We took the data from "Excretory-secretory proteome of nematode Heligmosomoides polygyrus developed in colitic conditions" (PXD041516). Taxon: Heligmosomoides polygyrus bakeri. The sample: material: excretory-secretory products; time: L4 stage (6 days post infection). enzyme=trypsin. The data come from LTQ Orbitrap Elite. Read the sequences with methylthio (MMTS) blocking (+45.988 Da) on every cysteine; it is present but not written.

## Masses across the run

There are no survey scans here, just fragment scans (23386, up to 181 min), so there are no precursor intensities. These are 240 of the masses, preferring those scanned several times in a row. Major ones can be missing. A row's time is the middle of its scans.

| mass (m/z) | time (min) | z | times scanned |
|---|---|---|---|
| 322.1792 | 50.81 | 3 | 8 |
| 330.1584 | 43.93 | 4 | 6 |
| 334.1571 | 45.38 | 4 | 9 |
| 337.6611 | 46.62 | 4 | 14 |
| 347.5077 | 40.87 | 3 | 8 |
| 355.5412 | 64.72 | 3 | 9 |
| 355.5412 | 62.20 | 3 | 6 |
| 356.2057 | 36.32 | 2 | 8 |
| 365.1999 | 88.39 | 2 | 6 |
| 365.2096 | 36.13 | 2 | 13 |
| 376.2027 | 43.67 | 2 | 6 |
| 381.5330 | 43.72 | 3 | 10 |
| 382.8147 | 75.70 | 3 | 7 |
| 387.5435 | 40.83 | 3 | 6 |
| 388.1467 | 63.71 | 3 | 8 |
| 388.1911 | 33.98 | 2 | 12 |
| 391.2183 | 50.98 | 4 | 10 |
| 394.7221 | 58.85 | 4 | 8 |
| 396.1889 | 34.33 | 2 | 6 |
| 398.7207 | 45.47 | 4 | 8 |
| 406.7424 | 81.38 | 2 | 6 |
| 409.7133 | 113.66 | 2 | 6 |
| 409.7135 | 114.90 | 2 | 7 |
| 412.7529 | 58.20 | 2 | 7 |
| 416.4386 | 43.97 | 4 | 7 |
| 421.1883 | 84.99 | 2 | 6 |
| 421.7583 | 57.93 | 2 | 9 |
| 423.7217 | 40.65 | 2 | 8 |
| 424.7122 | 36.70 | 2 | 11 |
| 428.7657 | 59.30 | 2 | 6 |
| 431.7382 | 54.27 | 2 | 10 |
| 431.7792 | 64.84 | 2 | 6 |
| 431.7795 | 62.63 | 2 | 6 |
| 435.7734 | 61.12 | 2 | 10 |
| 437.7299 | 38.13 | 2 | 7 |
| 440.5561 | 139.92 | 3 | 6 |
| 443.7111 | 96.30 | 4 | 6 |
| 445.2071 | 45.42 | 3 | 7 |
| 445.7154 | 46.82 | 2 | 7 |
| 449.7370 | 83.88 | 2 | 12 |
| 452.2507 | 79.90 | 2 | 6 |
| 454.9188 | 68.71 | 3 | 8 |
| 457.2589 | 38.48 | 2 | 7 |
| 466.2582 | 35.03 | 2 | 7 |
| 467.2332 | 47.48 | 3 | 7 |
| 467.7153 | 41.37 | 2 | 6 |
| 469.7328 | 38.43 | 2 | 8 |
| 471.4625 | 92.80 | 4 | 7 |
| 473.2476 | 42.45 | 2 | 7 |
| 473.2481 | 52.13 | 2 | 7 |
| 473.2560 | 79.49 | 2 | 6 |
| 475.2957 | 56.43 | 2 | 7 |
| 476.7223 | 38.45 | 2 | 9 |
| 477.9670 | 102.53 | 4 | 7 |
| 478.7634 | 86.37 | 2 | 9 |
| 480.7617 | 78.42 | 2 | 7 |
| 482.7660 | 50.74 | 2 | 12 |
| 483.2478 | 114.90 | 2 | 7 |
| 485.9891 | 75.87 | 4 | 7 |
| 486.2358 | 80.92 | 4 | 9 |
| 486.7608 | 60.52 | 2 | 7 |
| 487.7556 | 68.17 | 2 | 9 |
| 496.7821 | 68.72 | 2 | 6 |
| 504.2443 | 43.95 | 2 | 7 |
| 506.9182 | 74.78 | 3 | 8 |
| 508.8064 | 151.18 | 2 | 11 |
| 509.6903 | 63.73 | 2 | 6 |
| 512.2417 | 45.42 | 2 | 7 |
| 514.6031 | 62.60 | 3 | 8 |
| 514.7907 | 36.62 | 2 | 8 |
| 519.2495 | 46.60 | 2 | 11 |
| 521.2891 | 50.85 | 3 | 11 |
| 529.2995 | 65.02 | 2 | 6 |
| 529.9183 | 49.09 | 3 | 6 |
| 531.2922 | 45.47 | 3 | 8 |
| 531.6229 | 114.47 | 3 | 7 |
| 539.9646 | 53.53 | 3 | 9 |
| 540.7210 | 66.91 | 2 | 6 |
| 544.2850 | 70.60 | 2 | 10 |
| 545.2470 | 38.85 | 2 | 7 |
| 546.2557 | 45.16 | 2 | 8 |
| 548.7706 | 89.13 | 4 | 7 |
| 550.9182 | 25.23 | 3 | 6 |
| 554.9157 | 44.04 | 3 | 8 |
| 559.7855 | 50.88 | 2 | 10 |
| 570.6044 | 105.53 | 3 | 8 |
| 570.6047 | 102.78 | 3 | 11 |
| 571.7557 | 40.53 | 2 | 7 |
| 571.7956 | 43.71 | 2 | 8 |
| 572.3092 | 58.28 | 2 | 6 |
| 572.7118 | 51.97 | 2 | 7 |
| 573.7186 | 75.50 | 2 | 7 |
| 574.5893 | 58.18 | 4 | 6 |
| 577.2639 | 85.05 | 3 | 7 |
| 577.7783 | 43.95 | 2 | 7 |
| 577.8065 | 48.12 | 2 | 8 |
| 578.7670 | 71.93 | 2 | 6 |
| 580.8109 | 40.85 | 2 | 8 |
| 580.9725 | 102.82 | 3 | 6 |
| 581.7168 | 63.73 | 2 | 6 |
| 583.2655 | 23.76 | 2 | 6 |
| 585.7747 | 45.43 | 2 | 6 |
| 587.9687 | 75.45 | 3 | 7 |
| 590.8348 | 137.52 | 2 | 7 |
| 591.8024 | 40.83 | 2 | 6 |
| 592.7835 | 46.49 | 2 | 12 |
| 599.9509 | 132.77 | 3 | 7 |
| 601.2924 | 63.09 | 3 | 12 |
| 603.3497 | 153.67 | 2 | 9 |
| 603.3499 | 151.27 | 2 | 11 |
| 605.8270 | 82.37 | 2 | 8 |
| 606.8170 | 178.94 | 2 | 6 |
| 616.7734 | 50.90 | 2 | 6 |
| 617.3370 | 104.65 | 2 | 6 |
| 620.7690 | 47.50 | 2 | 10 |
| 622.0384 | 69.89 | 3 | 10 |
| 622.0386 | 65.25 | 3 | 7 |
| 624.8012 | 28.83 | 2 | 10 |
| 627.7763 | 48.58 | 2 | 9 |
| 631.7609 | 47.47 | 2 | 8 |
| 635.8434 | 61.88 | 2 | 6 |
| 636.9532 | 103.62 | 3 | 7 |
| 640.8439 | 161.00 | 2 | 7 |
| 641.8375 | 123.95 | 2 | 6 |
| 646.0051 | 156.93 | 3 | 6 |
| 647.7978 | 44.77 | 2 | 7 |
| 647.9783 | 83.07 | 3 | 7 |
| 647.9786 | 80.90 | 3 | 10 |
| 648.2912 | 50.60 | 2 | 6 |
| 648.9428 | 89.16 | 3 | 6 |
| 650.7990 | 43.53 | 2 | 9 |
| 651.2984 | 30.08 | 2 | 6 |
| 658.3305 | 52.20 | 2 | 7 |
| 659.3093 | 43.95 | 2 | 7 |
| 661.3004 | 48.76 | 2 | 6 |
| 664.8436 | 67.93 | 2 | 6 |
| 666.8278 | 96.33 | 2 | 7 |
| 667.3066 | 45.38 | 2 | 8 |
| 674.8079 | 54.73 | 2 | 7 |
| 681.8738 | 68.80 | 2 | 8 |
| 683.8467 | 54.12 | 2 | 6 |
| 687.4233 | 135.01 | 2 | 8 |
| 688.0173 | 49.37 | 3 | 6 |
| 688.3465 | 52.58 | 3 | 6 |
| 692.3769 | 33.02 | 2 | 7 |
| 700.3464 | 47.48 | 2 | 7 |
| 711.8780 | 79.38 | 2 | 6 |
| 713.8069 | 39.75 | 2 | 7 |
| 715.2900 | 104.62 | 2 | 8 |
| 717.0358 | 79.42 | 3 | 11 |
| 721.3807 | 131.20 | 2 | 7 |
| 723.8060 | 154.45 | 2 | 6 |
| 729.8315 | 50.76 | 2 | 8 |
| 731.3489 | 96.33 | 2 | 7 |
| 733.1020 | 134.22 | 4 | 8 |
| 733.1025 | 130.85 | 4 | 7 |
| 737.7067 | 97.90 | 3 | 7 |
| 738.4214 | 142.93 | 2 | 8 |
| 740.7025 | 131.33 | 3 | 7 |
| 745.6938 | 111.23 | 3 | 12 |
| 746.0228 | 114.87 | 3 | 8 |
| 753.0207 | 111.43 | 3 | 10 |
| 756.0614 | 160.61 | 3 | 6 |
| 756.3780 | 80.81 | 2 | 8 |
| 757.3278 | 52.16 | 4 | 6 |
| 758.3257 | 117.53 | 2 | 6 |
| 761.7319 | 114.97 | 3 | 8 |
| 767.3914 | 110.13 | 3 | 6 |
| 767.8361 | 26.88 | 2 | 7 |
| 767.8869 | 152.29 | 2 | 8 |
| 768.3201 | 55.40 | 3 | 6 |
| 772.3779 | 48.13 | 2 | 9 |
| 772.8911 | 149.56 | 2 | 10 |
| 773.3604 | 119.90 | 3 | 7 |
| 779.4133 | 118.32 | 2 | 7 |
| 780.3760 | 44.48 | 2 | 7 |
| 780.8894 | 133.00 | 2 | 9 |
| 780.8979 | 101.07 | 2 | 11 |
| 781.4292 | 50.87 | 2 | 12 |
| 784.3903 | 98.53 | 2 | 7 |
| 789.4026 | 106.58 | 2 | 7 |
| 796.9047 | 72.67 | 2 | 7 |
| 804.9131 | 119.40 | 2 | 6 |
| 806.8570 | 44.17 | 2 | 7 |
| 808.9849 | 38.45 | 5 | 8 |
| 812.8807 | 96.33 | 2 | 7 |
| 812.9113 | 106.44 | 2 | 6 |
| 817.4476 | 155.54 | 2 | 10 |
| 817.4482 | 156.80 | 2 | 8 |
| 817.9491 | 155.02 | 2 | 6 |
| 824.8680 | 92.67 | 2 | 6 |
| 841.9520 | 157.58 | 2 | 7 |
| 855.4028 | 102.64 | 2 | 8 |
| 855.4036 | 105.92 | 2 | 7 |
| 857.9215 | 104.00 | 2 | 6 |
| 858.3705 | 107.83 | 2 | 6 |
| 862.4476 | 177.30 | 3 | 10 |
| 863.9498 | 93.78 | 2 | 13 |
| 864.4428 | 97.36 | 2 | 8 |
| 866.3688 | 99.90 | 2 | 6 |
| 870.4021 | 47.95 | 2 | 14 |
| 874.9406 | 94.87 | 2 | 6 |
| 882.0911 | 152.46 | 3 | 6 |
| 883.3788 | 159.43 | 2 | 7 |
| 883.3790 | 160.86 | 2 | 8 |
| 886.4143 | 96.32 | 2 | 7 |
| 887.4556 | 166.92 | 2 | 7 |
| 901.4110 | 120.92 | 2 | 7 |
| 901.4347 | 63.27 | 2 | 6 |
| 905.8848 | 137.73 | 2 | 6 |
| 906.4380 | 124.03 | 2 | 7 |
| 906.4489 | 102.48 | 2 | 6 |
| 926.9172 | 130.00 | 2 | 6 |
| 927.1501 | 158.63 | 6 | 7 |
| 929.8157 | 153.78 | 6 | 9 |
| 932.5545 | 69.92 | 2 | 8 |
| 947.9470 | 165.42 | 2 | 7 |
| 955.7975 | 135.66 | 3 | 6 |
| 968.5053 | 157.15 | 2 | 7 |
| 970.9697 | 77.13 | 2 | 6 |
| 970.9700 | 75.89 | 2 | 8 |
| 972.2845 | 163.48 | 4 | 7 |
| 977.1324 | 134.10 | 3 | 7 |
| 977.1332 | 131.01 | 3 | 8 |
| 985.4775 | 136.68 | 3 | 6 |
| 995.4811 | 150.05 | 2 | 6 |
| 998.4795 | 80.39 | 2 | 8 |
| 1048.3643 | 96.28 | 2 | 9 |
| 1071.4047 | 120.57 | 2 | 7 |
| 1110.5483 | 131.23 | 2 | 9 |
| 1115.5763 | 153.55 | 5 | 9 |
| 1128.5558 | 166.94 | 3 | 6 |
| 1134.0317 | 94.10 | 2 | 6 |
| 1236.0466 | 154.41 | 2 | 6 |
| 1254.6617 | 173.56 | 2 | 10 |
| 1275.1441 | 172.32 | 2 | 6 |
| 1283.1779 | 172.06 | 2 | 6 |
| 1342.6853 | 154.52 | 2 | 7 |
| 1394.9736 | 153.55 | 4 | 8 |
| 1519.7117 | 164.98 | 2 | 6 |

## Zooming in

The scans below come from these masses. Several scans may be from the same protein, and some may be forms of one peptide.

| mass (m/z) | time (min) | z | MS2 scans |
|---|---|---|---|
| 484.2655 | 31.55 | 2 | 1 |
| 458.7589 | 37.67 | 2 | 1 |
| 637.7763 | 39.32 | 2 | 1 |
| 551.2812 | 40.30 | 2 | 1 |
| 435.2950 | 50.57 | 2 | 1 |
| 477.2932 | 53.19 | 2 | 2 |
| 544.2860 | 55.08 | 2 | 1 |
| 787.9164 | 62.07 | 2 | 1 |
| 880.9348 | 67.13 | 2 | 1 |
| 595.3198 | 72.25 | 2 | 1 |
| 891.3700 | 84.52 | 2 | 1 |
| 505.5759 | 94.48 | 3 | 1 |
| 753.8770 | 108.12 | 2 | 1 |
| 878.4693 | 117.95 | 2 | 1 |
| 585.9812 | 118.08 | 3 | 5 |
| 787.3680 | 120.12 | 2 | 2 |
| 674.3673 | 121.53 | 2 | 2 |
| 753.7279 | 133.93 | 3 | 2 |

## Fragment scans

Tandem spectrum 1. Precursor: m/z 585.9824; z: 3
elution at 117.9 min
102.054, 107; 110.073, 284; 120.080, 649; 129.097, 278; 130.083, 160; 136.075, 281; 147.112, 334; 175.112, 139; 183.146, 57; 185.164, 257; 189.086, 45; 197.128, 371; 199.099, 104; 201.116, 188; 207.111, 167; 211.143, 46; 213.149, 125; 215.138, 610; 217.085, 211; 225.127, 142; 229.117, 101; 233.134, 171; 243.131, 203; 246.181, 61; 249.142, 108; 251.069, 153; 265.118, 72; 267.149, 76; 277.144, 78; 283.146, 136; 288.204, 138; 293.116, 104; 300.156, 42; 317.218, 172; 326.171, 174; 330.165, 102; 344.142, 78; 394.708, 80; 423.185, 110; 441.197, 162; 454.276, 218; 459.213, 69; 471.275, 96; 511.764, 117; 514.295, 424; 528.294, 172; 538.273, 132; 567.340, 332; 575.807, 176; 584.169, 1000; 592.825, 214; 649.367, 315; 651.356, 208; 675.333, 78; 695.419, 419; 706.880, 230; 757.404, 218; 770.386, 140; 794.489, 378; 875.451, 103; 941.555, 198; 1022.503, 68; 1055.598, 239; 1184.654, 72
Best candidate: ELTDLENFVQLHAVK
Match confidence: firm
Protein: Protein disulfide-isomerase (HPBE_LOCUS6143, A0A183FHB8)
Annotated peaks:
immonium F	120.080
a2+	215.138
y6+	695.419
y7+	794.489
y1+	147.112
y11++	649.367
immonium H	110.073
y9+	1055.598
y12++	706.880
y13++	757.404
y4+	454.276
y10++	592.825
b2+	243.131
y8+	941.555
b3-H2O+	326.171
y3+	317.218
b4-H2O+	441.197
a1+	102.054
internal LTD	330.165
internal DL	229.117
b4+	459.213
y2+	246.181

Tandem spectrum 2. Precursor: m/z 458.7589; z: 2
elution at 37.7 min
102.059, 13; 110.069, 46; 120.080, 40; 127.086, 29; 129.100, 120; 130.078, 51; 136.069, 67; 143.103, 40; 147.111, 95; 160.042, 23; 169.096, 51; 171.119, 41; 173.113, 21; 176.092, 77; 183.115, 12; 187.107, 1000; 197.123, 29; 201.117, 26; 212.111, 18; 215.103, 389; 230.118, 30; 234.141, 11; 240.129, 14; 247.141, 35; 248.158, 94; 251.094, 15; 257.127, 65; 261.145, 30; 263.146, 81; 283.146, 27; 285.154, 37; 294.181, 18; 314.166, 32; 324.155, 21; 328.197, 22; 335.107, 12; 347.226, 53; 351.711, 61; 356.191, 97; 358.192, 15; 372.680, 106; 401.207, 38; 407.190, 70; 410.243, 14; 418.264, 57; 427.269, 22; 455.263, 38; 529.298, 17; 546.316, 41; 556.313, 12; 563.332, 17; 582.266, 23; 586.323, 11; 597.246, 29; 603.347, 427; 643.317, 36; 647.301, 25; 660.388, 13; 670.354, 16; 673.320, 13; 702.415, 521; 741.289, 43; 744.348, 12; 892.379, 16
Best candidate: DVVGQAVTK
Match confidence: firm
Protein: Transforming growth factor beta mimic 7 (A0A2P1IQ85)
Annotated peaks:
a2+	187.107
y7+	702.415
y6+	603.347
b2+	215.103
y1-H2O+	129.100
internal VGQA	356.191
y1+	147.111
y2+	248.158
y7++	351.711
y4+	418.264
y3+	347.226
y5+	546.316
internal VGQ	285.154
b3+	314.166
y5-NH3+	529.298
y6-NH3+	586.323

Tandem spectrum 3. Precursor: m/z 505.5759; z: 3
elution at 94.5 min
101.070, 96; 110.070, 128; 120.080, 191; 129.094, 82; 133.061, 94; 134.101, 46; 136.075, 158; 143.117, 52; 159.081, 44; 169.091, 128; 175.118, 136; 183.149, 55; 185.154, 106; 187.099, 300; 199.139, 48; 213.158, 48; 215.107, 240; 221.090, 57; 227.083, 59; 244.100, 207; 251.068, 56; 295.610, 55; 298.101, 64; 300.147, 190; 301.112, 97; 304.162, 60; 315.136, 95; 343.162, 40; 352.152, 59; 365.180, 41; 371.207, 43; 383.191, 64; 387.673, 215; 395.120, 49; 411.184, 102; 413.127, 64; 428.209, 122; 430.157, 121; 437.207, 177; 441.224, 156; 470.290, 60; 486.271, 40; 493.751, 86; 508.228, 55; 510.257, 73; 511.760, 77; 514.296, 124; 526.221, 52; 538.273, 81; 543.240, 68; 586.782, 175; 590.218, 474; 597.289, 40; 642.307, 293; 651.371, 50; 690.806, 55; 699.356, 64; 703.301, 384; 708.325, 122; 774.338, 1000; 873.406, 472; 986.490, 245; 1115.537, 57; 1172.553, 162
Best candidate: VDQGELVAICHER
Match confidence: firm
Protein: Transforming growth factor beta mimic 7 (A0A2P1IQ85)
Annotated peaks:
y6+	774.338
y4+	590.218
y7+	873.406
y5+	703.301
b6+	642.307
y8+	986.490
y6++	387.673
y7++	437.207
y10++	586.782
y10+	1172.553
y3+	441.224
y1+	175.118
immonium H	110.070
y12++	708.325
internal DQGE	430.157
internal DQG	301.112
immonium Q	101.070
y8++	493.751
y2+	304.162
y5++	352.152
y9+	1115.537
y4++	295.610
internal LV	213.158
b3+	343.162

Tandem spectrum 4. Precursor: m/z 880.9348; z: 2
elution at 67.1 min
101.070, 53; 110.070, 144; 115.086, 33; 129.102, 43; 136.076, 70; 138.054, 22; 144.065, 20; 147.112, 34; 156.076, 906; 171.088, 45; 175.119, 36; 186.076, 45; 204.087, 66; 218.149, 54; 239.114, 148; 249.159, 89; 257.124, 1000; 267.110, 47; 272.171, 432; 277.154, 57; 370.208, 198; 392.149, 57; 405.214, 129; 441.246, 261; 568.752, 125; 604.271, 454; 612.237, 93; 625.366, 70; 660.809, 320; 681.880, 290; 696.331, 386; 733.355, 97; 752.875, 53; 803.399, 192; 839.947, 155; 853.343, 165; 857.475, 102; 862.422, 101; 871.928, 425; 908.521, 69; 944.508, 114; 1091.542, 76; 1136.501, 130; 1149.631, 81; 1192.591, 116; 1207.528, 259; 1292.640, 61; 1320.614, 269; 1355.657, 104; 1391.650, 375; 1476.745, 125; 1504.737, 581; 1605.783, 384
Best candidate: YLQYTM[+15.9949]SPDQTVVAK selected as M+1
Match confidence: good
Protein: Transforming growth factor beta mimic 7 (A0A2P1IQ85)
Annotated peaks:
precursor-NH3++	871.928
b3+	405.214
y11+	1192.591
y9+	944.508
y12+	1355.657
y8+	857.475
y13-H2O++	733.355
a2+	249.159
y10+	1091.542
immonium Y	136.076
b2+	277.154
y2+	218.149
immonium Q	101.070
y1-H2O+	129.102
y1+	147.112

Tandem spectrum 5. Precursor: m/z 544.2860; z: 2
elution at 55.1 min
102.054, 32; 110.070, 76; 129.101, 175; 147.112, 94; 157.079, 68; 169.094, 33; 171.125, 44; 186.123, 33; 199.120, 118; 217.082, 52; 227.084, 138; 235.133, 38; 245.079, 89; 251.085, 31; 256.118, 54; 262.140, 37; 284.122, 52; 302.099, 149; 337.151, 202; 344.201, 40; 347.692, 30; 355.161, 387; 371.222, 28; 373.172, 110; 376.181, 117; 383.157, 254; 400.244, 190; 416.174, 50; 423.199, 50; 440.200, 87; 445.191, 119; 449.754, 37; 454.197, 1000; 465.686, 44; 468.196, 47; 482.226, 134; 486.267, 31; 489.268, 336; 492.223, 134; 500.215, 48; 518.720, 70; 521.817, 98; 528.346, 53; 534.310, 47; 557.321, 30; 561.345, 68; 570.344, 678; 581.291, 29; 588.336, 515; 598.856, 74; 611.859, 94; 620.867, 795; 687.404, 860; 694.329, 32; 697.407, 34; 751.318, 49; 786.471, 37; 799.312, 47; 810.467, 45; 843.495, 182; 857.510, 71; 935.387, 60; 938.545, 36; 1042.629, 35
Best candidate: EDGVVVLNDK
Match confidence: firm
Protein: Protein disulfide-isomerase (HPBE_LOCUS6143, A0A183FHB8)
Annotated peaks:
y6+	687.404
y5+	588.336
y4+	489.268
b4-H2O+	383.157
y8+	843.495
y1-H2O+	129.101
b3+	302.099
b5-H2O+	482.226
y3+	376.181
y1+	147.112
b2+	245.079
a2+	217.082
y6++	344.201
y2+	262.140
y7+	786.471
a1+	102.054
b6-H2O+	581.291

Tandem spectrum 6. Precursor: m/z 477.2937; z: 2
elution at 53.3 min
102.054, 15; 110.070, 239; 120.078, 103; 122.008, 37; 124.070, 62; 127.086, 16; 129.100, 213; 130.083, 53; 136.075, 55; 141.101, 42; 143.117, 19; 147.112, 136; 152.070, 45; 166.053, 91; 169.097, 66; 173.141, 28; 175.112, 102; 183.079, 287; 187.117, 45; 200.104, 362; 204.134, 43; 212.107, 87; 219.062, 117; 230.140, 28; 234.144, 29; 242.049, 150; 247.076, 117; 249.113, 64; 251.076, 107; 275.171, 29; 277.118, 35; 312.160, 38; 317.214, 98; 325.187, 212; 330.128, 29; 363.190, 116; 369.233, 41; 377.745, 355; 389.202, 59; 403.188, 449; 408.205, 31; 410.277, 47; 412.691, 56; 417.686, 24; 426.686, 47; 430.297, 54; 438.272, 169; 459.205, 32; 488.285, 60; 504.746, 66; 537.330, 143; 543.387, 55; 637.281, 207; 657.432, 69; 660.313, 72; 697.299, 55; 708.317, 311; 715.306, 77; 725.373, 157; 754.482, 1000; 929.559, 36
Best candidate: AQPNLIVAK
Match confidence: firm
Protein: Protein disulfide-isomerase (HPBE_LOCUS6143, A0A183FHB8)
Annotated peaks:
y7+	754.482
b2+	200.104
y7++	377.745
b2-NH3+	183.079
internal PNL	325.187
internal PNLI	438.272
y1+	147.112
y3+	317.214
y6+	657.432
y5+	543.387
y4+	430.297
y7-NH3++	369.233

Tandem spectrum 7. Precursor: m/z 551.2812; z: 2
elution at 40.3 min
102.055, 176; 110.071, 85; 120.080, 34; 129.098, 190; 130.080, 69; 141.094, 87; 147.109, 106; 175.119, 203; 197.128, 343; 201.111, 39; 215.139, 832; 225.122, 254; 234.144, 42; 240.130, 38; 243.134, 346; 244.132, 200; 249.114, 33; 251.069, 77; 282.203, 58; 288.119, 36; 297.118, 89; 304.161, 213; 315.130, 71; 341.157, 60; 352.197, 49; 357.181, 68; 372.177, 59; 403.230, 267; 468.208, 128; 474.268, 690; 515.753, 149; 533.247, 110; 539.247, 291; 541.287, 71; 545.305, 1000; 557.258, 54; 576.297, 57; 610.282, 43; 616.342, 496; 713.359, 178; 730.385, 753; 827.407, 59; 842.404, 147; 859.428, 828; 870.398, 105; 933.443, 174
Best candidate: ELENAAAVER
Match confidence: firm
Protein: Protein disulfide-isomerase (HPBE_LOCUS6143, A0A183FHB8)
Annotated peaks:
y5+	545.305
a2+	215.139
y8+	859.428
y7+	730.385
y4+	474.268
y6+	616.342
b2+	243.134
b5-H2O+	539.247
y3+	403.230
b2-H2O+	225.122
y2+	304.161
y1+	175.119
y7-NH3+	713.359
a1+	102.055
y8-NH3+	842.404
b4-H2O+	468.208
internal ENA-H2O	297.118
internal ENA	315.130
y7-NH3++	357.181
b3+	372.177
b5+	557.258
b6-H2O+	610.282

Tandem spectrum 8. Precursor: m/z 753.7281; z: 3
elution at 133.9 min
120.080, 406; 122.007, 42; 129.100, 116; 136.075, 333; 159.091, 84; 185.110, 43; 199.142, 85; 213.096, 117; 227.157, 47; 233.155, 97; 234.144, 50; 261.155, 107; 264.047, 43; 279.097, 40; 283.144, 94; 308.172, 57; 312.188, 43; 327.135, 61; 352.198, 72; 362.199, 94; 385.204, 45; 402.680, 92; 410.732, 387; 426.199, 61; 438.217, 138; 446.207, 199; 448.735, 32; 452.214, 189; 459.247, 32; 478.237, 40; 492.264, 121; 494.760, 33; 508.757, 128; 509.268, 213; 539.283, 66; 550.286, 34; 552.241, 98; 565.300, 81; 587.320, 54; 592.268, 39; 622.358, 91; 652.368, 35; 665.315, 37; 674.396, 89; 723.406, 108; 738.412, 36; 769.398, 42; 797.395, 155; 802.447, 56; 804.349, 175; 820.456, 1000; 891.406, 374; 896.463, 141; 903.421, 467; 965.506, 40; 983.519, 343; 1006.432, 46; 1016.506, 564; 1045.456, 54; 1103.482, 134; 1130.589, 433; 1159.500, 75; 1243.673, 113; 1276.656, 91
Best candidate: YDAKPNDVIIFYPTLFQSK
Match confidence: firm
Protein: Protein disulfide-isomerase (HPBE_LOCUS6143, A0A183FHB8)
Annotated peaks:
y7+	820.456
b9+	1016.506
b8+	903.421
y9+	1130.589
immonium F	120.080
y7++	410.732
y8+	983.519
immonium Y	136.075
y4+	509.268
b8++	452.214
b7+	804.349
b9++	508.757
y8++	492.264
y10+	1243.673
y6+	723.406
b7++	402.680
y5+	622.358
b11+	1276.656
b10++	565.300
internal PNDVI	539.283
internal PNDV	426.199
y7-H2O+	802.447
internal PTLFQ	587.320
y2+	234.144
y8-H2O+	965.506
b2+	279.097
internal PNDVII	652.368

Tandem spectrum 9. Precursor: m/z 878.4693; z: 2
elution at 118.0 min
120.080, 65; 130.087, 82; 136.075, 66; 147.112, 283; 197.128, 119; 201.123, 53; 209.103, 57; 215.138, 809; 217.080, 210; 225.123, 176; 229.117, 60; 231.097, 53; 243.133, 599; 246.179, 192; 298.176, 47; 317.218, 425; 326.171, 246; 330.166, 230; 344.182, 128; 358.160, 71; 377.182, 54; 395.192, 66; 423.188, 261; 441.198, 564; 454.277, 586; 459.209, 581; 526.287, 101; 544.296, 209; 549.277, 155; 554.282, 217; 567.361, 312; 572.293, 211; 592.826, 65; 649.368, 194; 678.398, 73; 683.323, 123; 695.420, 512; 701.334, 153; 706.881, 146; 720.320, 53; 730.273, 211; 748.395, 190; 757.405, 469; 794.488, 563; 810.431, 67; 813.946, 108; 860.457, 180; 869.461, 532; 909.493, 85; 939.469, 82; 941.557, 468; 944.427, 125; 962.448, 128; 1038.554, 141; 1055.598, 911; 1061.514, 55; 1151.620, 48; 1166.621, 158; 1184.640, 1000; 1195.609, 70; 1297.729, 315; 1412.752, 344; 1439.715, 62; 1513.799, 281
The same neutral mass as scan 1, at another charge and at about the same time. Shared peaks include that scan's y6+, y7+, y8+, y9+, y10++, y11++, y12++ and y13++.
Best candidate: ELTDLENFVQLHAVK
Match confidence: firm
Protein: Protein disulfide-isomerase (HPBE_LOCUS6143, A0A183FHB8)
Annotated peaks:
y10+	1184.640
y9+	1055.598
a2+	215.138
b2+	243.133
y4+	454.277
b4+	459.209
b4-H2O+	441.198
y7+	794.488
precursor-H2O++	869.461
y6+	695.420
y13++	757.405
y8+	941.557
y3+	317.218
y12+	1412.752
y11+	1297.729
y5+	567.361
y1+	147.112
y13+	1513.799
b3-H2O+	326.171
internal LTD	330.166
b5-H2O+	554.282
b5+	572.293
internal TD	217.080
a5+	544.296
y11++	649.368
y2+	246.179
y13-H2O++	748.395
b2-H2O+	225.123
y10-H2O+	1166.621
b6+	701.334
y12++	706.881
b8+	962.448
b3+	344.182
b8-H2O+	944.427
b6-H2O+	683.323
y14++	813.946
y1-NH3+	130.087
y6-NH3+	678.398
internal DLE	358.160
immonium F	120.080
y10++	592.826
b12+	1439.715
internal DL	229.117
internal HA	209.103
b9+	1061.514
internal DL-CO	201.123

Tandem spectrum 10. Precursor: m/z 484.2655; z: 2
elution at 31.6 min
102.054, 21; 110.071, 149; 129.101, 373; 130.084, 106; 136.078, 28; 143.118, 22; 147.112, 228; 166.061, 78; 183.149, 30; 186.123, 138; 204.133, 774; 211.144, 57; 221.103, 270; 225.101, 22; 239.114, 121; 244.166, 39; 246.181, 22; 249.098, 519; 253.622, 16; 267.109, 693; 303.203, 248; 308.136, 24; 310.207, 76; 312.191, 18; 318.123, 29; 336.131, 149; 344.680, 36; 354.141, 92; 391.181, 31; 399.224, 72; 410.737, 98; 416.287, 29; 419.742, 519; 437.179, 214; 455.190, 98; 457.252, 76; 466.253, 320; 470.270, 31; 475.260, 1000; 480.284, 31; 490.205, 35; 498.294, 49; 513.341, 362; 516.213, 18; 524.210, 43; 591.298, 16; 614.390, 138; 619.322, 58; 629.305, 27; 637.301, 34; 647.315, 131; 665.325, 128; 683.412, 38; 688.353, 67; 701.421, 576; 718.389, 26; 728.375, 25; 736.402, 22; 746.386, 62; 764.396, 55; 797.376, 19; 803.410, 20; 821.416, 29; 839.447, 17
Best candidate: EHSTPLVGK
Match confidence: firm
Protein: Protein disulfide-isomerase (HPBE_LOCUS6143, A0A183FHB8)
Annotated peaks:
precursor-H2O++	475.260
y2+	204.133
b2+	267.109
y7+	701.421
b2-H2O+	249.098
y8++	419.742
y1-H2O+	129.101
y5+	513.341
y3+	303.203
y1+	147.112
b4-H2O+	437.179
immonium H	110.071
b3-H2O+	336.131
y6+	614.390
y2-H2O+	186.123
b6-H2O+	647.315
b6+	665.325
a2+	239.114
y1-NH3+	130.084
b4+	455.190
y8-H2O++	410.737
b3+	354.141
internal STPL	399.224
b7-H2O+	746.386
internal PL	211.144
b7+	764.396
y7-H2O+	683.412
internal PL-CO	183.149
b8+	821.416
y4+	416.287
a7+	736.402
a1+	102.054
b8-H2O+	803.410
internal TPL	312.191

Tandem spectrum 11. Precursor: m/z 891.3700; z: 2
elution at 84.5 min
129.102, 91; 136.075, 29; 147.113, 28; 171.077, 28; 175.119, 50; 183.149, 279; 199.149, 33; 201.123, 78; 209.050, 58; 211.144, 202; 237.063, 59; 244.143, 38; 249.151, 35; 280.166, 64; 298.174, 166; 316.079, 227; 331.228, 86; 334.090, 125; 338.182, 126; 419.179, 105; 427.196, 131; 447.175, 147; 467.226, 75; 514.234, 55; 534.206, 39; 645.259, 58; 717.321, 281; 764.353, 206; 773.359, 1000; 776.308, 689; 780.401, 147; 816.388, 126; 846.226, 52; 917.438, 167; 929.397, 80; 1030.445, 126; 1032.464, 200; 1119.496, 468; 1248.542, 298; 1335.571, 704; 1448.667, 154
Best candidate: CSPLSESDTVSYEYR
Match confidence: firm
Protein: Transforming growth factor beta mimic 7 (A0A2P1IQ85)
Annotated peaks:
y13++	773.359
y11+	1335.571
y9+	1119.496
y10+	1248.542
y5+	717.321
internal PL-CO	183.149
b3-H2O+	316.079
y13-H2O++	764.353
internal PL	211.144
y8+	1032.464
y7+	917.438
internal SPL	298.174
y12+	1448.667
b4+	447.175
y2+	338.182
y6+	816.388
b3+	334.090
a4+	419.179
internal LS	201.123
y3+	467.226
internal SPL-H2O	280.166
y1+	175.119
b5+	534.206
immonium Y	136.075

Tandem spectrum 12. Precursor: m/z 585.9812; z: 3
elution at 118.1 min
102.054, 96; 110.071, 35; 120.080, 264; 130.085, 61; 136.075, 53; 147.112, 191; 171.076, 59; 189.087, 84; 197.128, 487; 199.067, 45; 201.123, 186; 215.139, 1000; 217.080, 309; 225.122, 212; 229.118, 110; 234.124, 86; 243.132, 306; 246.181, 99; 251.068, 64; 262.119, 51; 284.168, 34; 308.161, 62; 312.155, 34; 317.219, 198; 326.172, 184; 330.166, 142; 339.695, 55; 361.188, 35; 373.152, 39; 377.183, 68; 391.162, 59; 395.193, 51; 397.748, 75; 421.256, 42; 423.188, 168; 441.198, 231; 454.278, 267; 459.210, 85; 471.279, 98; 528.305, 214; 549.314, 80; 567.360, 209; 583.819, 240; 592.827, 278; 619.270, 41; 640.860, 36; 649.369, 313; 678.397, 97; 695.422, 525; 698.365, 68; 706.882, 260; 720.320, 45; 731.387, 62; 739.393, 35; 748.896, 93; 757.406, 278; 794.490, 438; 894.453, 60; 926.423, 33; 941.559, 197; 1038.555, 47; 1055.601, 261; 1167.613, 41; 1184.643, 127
The same neutral mass as scan 9, at another charge and at about the same time. Recurring here: scan 9's y7+, y8+, y9+, y10+, y10++, y11++, y12++ and y13++.
Best candidate: ELTDLENFVQLHAVK
Match confidence: firm
Protein: Protein disulfide-isomerase (HPBE_LOCUS6143, A0A183FHB8)
Annotated peaks:
a2+	215.139
y6+	695.422
y7+	794.490
y11++	649.369
internal TD	217.080
b2+	243.132
y10++	592.827
y13++	757.406
y4+	454.278
immonium F	120.080
y9+	1055.601
y12++	706.882
y10-H2O++	583.819
b4-H2O+	441.198
y9++	528.305
b2-H2O+	225.122
y5+	567.360
y3+	317.219
y8+	941.559
y1+	147.112
internal DL-CO	201.123
b3-H2O+	326.172
internal LTD	330.166
y10+	1184.643
internal DL	229.118
y2+	246.181
y8++	471.279
y6-NH3+	678.397
a1+	102.054
y13-NH3++	748.896
internal NF-CO	234.124
b4+	459.210
internal TD-CO	189.087
y7++	397.748
y12-NH3++	698.365
y1-NH3+	130.085
internal ENF	391.162
internal NF	262.119
internal LHAV	421.256
y10-NH3+	1167.613
internal ENF-H2O	373.152
y11-NH3++	640.860
immonium H	110.071
internal NFV	361.188
internal LTD-H2O	312.155

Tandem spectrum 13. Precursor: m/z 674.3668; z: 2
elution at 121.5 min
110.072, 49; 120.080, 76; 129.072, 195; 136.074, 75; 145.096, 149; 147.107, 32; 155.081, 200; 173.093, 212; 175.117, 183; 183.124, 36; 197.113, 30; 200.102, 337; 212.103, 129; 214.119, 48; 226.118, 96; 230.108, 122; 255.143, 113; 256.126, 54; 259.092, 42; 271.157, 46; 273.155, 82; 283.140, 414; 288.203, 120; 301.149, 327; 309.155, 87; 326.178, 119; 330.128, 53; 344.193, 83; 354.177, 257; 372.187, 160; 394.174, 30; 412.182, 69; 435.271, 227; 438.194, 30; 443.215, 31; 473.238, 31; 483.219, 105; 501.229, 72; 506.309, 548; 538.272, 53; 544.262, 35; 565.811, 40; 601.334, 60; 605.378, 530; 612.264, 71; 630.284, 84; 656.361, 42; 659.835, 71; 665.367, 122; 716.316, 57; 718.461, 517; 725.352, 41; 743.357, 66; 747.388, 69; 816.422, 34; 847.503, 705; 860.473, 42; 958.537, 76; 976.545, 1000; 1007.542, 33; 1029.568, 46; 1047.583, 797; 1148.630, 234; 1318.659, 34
Best candidate: AGATAEELVAFIR
Match confidence: firm
Protein: Protein disulfide-isomerase (HPBE_LOCUS6143, A0A183FHB8)
Annotated peaks:
y8+	976.545
y9+	1047.583
y7+	847.503
y4+	506.309
y5+	605.378
y6+	718.461
b4-H2O+	283.140
b3+	200.102
b4+	301.149
b5-H2O+	354.177
y10+	1148.630
y3+	435.271
internal AT	173.093
internal AT-H2O	155.081
y1+	175.117
b5+	372.187
internal AT-CO	145.096
precursor-H2O++	665.367
y2+	288.203
b6-H2O+	483.219
a5+	344.193
a4+	273.155
y8-H2O+	958.537
immonium F	120.080
b6+	501.229
b7-H2O+	612.264
b8+	743.357
y11-H2O++	601.334
internal AEE	330.128
y9-H2O+	1029.568
internal EE	259.092
b8-H2O+	725.352
y10-H2O++	565.811
internal AEEL	443.215
a6+	473.238

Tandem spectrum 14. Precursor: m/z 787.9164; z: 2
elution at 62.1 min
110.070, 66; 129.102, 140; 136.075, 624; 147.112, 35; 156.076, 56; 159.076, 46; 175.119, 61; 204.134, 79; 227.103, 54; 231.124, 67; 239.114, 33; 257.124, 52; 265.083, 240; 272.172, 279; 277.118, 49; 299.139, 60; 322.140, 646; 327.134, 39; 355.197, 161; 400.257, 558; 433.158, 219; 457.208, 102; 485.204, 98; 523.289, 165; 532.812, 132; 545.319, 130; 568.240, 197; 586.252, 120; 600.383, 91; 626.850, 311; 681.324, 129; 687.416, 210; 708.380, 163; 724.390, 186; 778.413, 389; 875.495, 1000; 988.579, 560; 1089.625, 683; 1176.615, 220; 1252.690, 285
Best candidate: TGYYTLSTSTVKPR selected as M+1
Match confidence: firm
Protein: Transforming growth factor beta mimic 7 (A0A2P1IQ85)
Annotated peaks:
y8+	875.495
y10+	1089.625
b3+	322.140
immonium Y	136.075
y9+	988.579
precursor-H2O++	778.413
y11++	626.850
y11+	1252.690
y2+	272.172
y6+	687.416
b5-H2O+	568.240
y12++	708.380
y10++	545.319
b6-H2O+	681.324
b5+	586.252
a4+	457.208
b4+	485.204
y5+	600.383
y1+	175.119
internal YY-CO	299.139
b2+	159.076
internal YY	327.134

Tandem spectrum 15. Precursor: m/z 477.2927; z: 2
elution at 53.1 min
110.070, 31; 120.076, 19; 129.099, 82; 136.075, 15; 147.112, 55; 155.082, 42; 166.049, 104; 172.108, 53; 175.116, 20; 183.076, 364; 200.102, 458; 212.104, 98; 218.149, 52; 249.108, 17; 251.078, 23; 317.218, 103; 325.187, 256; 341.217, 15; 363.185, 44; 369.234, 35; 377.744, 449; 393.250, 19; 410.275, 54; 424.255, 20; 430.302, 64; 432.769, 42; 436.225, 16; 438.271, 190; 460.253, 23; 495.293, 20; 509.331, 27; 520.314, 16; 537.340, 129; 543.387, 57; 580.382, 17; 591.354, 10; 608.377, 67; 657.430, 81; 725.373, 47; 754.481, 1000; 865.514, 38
Same precursor as scan 6 and at about the same time. Shared peaks include that scan's b2+, y1+, y3+, y4+, y5+, y6+, y7+ and y7++.
Best candidate: AQPNLIVAK
Match confidence: firm
Protein: Protein disulfide-isomerase (HPBE_LOCUS6143, A0A183FHB8)
Annotated peaks:
y7+	754.481
b2+	200.102
y7++	377.744
b2-NH3+	183.076
internal PNL	325.187
internal PNLI	438.271
internal PNLIV	537.340
y3+	317.218
internal PN	212.104
y6+	657.430
internal PNLIVA	608.377
y4+	430.302
y5+	543.387
y1+	147.112
a2+	172.108
y2+	218.149
y8-NH3+	865.514
y7-NH3++	369.234
internal NLI	341.217

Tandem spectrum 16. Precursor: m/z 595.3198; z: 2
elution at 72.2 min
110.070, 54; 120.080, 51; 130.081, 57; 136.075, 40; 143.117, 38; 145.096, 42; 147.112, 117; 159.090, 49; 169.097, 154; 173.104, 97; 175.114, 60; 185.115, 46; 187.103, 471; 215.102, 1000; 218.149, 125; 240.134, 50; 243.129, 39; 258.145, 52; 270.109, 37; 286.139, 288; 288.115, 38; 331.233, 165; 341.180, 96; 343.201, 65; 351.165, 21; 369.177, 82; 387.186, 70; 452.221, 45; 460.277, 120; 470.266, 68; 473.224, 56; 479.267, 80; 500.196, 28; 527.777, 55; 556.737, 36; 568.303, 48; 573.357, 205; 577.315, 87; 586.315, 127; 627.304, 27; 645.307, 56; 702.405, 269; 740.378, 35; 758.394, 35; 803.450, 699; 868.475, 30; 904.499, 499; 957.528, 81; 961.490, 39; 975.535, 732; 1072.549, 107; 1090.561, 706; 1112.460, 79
Best candidate: VDATTELELAK
Match confidence: firm
Protein: Protein disulfide-isomerase (HPBE_LOCUS6143, A0A183FHB8)
Annotated peaks:
b2+	215.102
y9+	975.535
y10+	1090.561
y7+	803.450
y8+	904.499
b3+	286.139
y6+	702.405
y5+	573.357
y3+	331.233
precursor-H2O++	586.315
y2+	218.149
y4+	460.277
y1+	147.112
y10-H2O+	1072.549
b4-H2O+	369.177
y9-H2O+	957.528
y9-H2O++	479.267
b4+	387.186
internal TELE	473.224
a3+	258.145

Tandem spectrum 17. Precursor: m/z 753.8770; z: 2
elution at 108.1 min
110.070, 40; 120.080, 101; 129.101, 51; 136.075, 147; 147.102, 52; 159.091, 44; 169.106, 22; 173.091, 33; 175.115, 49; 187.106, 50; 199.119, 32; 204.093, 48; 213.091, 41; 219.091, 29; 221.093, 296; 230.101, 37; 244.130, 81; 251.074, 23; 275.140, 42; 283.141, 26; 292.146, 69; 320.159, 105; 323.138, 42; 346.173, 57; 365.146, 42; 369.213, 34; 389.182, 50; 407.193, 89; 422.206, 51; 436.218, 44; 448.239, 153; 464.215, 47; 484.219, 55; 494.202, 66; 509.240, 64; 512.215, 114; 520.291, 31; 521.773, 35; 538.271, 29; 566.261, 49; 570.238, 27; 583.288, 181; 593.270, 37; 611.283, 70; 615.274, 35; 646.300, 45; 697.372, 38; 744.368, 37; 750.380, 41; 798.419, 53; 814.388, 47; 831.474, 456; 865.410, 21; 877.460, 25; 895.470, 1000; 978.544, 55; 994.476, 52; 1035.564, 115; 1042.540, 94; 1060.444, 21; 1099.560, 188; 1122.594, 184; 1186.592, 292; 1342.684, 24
Best candidate: YGVSGFPTLYVM[+15.9949]R selected as M+1
Match confidence: firm
Protein: Protein disulfide-isomerase (HPBE_LOCUS6143, A0A183FHB8)
Annotated peaks:
y7+	895.470
y7-CH4SO+	831.474
b2+	221.093
y10+	1186.592
y9+	1099.560
y10-CH4SO+	1122.594
a6+	583.288
y7++	448.239
immonium Y	136.075
y9-CH4SO+	1035.564
b3+	320.159
immonium F	120.080
y8+	1042.540
b4+	407.193
internal GVS	244.130
b6+	611.283
y8-CH4SO+	978.544
y6+	798.419
internal VS	187.106
b4-H2O+	389.182
b5+	464.215
a5+	436.218
y5+	697.372
precursor-H2O++	744.368
b6-H2O+	593.270
y8++	521.773
y4-CH4SO+	520.291
y7-H2O+	877.460
y12+	1342.684

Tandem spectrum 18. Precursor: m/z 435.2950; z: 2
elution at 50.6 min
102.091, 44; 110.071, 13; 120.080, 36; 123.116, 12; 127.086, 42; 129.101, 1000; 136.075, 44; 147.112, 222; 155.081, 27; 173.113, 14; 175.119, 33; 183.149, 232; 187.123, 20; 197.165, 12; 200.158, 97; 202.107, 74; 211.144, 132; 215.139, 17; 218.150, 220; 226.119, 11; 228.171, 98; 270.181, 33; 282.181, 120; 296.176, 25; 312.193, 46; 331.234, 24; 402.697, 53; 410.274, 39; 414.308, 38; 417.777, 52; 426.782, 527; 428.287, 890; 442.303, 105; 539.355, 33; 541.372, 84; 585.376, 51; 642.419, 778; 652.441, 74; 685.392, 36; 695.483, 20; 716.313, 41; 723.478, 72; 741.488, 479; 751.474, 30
Best candidate: KVTIPLAK
Match confidence: firm
Protein: Protein disulfide-isomerase (HPBE_LOCUS6143, A0A183FHB8)
Annotated peaks:
y1-H2O+	129.101
y4+	428.287
y6+	642.419
precursor-NH3++	426.782
y7+	741.488
y1+	147.112
y2+	218.150
b2-NH3+	211.144
internal PLA	282.181
b4+	442.303
b2+	228.171
y5+	541.372
b6+	652.441
b7+	723.478
b3-NH3+	312.193
y4-H2O+	410.274
a4+	414.308
b5+	539.355
b5++	270.181
y3+	331.234
a7+	695.483
internal TI	215.139

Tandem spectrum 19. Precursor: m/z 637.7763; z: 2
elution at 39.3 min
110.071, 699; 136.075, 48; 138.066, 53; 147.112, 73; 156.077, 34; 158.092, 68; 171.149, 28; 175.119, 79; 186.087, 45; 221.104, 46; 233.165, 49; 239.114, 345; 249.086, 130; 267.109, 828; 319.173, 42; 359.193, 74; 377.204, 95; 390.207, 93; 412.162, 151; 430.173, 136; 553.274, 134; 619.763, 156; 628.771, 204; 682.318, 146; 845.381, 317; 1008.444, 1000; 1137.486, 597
Best candidate: HEYYEYAGSR
Match confidence: firm
Protein: Transforming growth factor beta mimic 7 (A0A2P1IQ85)
Annotated peaks:
y8+	1008.444
b2+	267.109
immonium H	110.071
y9+	1137.486
a2+	239.114
y7+	845.381
precursor-H2O++	628.771
b3-H2O+	412.162
y6+	682.318
b3+	430.173
y5+	553.274
y4+	390.207
y1+	175.119
y1-NH3+	158.092
immonium Y	136.075
y3+	319.173

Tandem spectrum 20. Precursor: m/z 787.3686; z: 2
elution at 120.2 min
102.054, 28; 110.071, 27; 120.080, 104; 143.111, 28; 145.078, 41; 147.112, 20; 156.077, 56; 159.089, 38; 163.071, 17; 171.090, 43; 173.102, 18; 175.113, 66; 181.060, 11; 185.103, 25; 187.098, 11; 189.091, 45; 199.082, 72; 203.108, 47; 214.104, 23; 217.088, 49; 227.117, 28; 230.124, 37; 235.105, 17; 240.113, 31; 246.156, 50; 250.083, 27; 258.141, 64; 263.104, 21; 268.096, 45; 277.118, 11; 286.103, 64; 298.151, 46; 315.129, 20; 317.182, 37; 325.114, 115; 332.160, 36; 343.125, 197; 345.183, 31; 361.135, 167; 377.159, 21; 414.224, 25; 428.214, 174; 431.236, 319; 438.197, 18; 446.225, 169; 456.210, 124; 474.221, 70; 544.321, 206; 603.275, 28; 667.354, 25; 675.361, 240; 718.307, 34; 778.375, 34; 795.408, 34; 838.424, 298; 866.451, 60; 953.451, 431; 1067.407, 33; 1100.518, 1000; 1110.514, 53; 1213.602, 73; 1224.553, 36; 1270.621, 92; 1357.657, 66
Best candidate: ESSGIFDYMIGQAR
Match confidence: firm
Protein: Protein disulfide-isomerase (HPBE_LOCUS6143, A0A183FHB8)
Annotated peaks:
y9+	1100.518
y8+	953.451
y4+	431.236
y7+	838.424
y6+	675.361
y5+	544.321
b4-H2O+	343.125
a5+	446.225
b4+	361.135
b5-H2O+	456.210
immonium F	120.080
y11+	1270.621
y10+	1213.602
b5+	474.221
y12+	1357.657
b3-H2O+	286.103
y2+	246.156
b7-H2O+	718.307
a1+	102.054
b6-H2O+	603.275
internal FD	263.104
internal FD-CO	235.105

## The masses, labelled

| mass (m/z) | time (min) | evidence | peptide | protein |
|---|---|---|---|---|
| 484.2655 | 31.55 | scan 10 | EHSTPLVGK | Protein disulfide-isomerase (A0A183FHB8) |
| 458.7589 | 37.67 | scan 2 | DVVGQAVTK | Transforming growth factor beta mimic 7 (A0A2P1IQ85) |
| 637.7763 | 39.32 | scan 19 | HEYYEYAGSR | Transforming growth factor beta mimic 7 (A0A2P1IQ85) |
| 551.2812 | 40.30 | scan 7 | ELENAAAVER | Protein disulfide-isomerase (A0A183FHB8) |
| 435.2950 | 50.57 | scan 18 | KVTIPLAK | Protein disulfide-isomerase (A0A183FHB8) |
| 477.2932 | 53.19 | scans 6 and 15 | AQPNLIVAK | Protein disulfide-isomerase (A0A183FHB8) |
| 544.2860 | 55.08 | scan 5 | EDGVVVLNDK | Protein disulfide-isomerase (A0A183FHB8) |
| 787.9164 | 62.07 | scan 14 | TGYYTLSTSTVKPR selected as M+1 | Transforming growth factor beta mimic 7 (A0A2P1IQ85) |
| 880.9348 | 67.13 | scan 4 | YLQYTM[+15.9949]SPDQTVVAK selected as M+1 | Transforming growth factor beta mimic 7 (A0A2P1IQ85) |
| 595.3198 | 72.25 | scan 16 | VDATTELELAK | Protein disulfide-isomerase (A0A183FHB8) |
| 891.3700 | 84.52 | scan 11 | CSPLSESDTVSYEYR | Transforming growth factor beta mimic 7 (A0A2P1IQ85) |
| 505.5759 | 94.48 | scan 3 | VDQGELVAICHER | Transforming growth factor beta mimic 7 (A0A2P1IQ85) |
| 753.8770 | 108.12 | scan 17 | YGVSGFPTLYVM[+15.9949]R selected as M+1 | Protein disulfide-isomerase (A0A183FHB8) |
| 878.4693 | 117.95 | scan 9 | ELTDLENFVQLHAVK | Protein disulfide-isomerase (A0A183FHB8) |
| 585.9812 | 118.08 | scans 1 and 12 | ELTDLENFVQLHAVK | Protein disulfide-isomerase (A0A183FHB8) |
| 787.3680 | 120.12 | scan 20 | ESSGIFDYMIGQAR | Protein disulfide-isomerase (A0A183FHB8) |
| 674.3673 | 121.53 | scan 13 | AGATAEELVAFIR | Protein disulfide-isomerase (A0A183FHB8) |
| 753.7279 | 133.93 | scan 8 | YDAKPNDVIIFYPTLFQSK | Protein disulfide-isomerase (A0A183FHB8) |

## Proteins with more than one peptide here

- Scans 1, 5, 6, 7, 8, 9, 10, 12, 13, 15, 16, 17, 18 and 20: 11 peptides of Protein disulfide-isomerase (HPBE_LOCUS6143, A0A183FHB8). These scans cover residues 25-34, 71-89, 207-219, 231-244, 249-258, 308-326, 337-358, 539-547 and 590-604 of its 612 residues.
- Scans 2, 3, 4, 11, 14 and 19: 6 peptides of Transforming growth factor beta mimic 7 (A0A2P1IQ85). These scans cover residues 97-111, 190-208, 231-243, 279-293 and 369-382 of its 599 residues.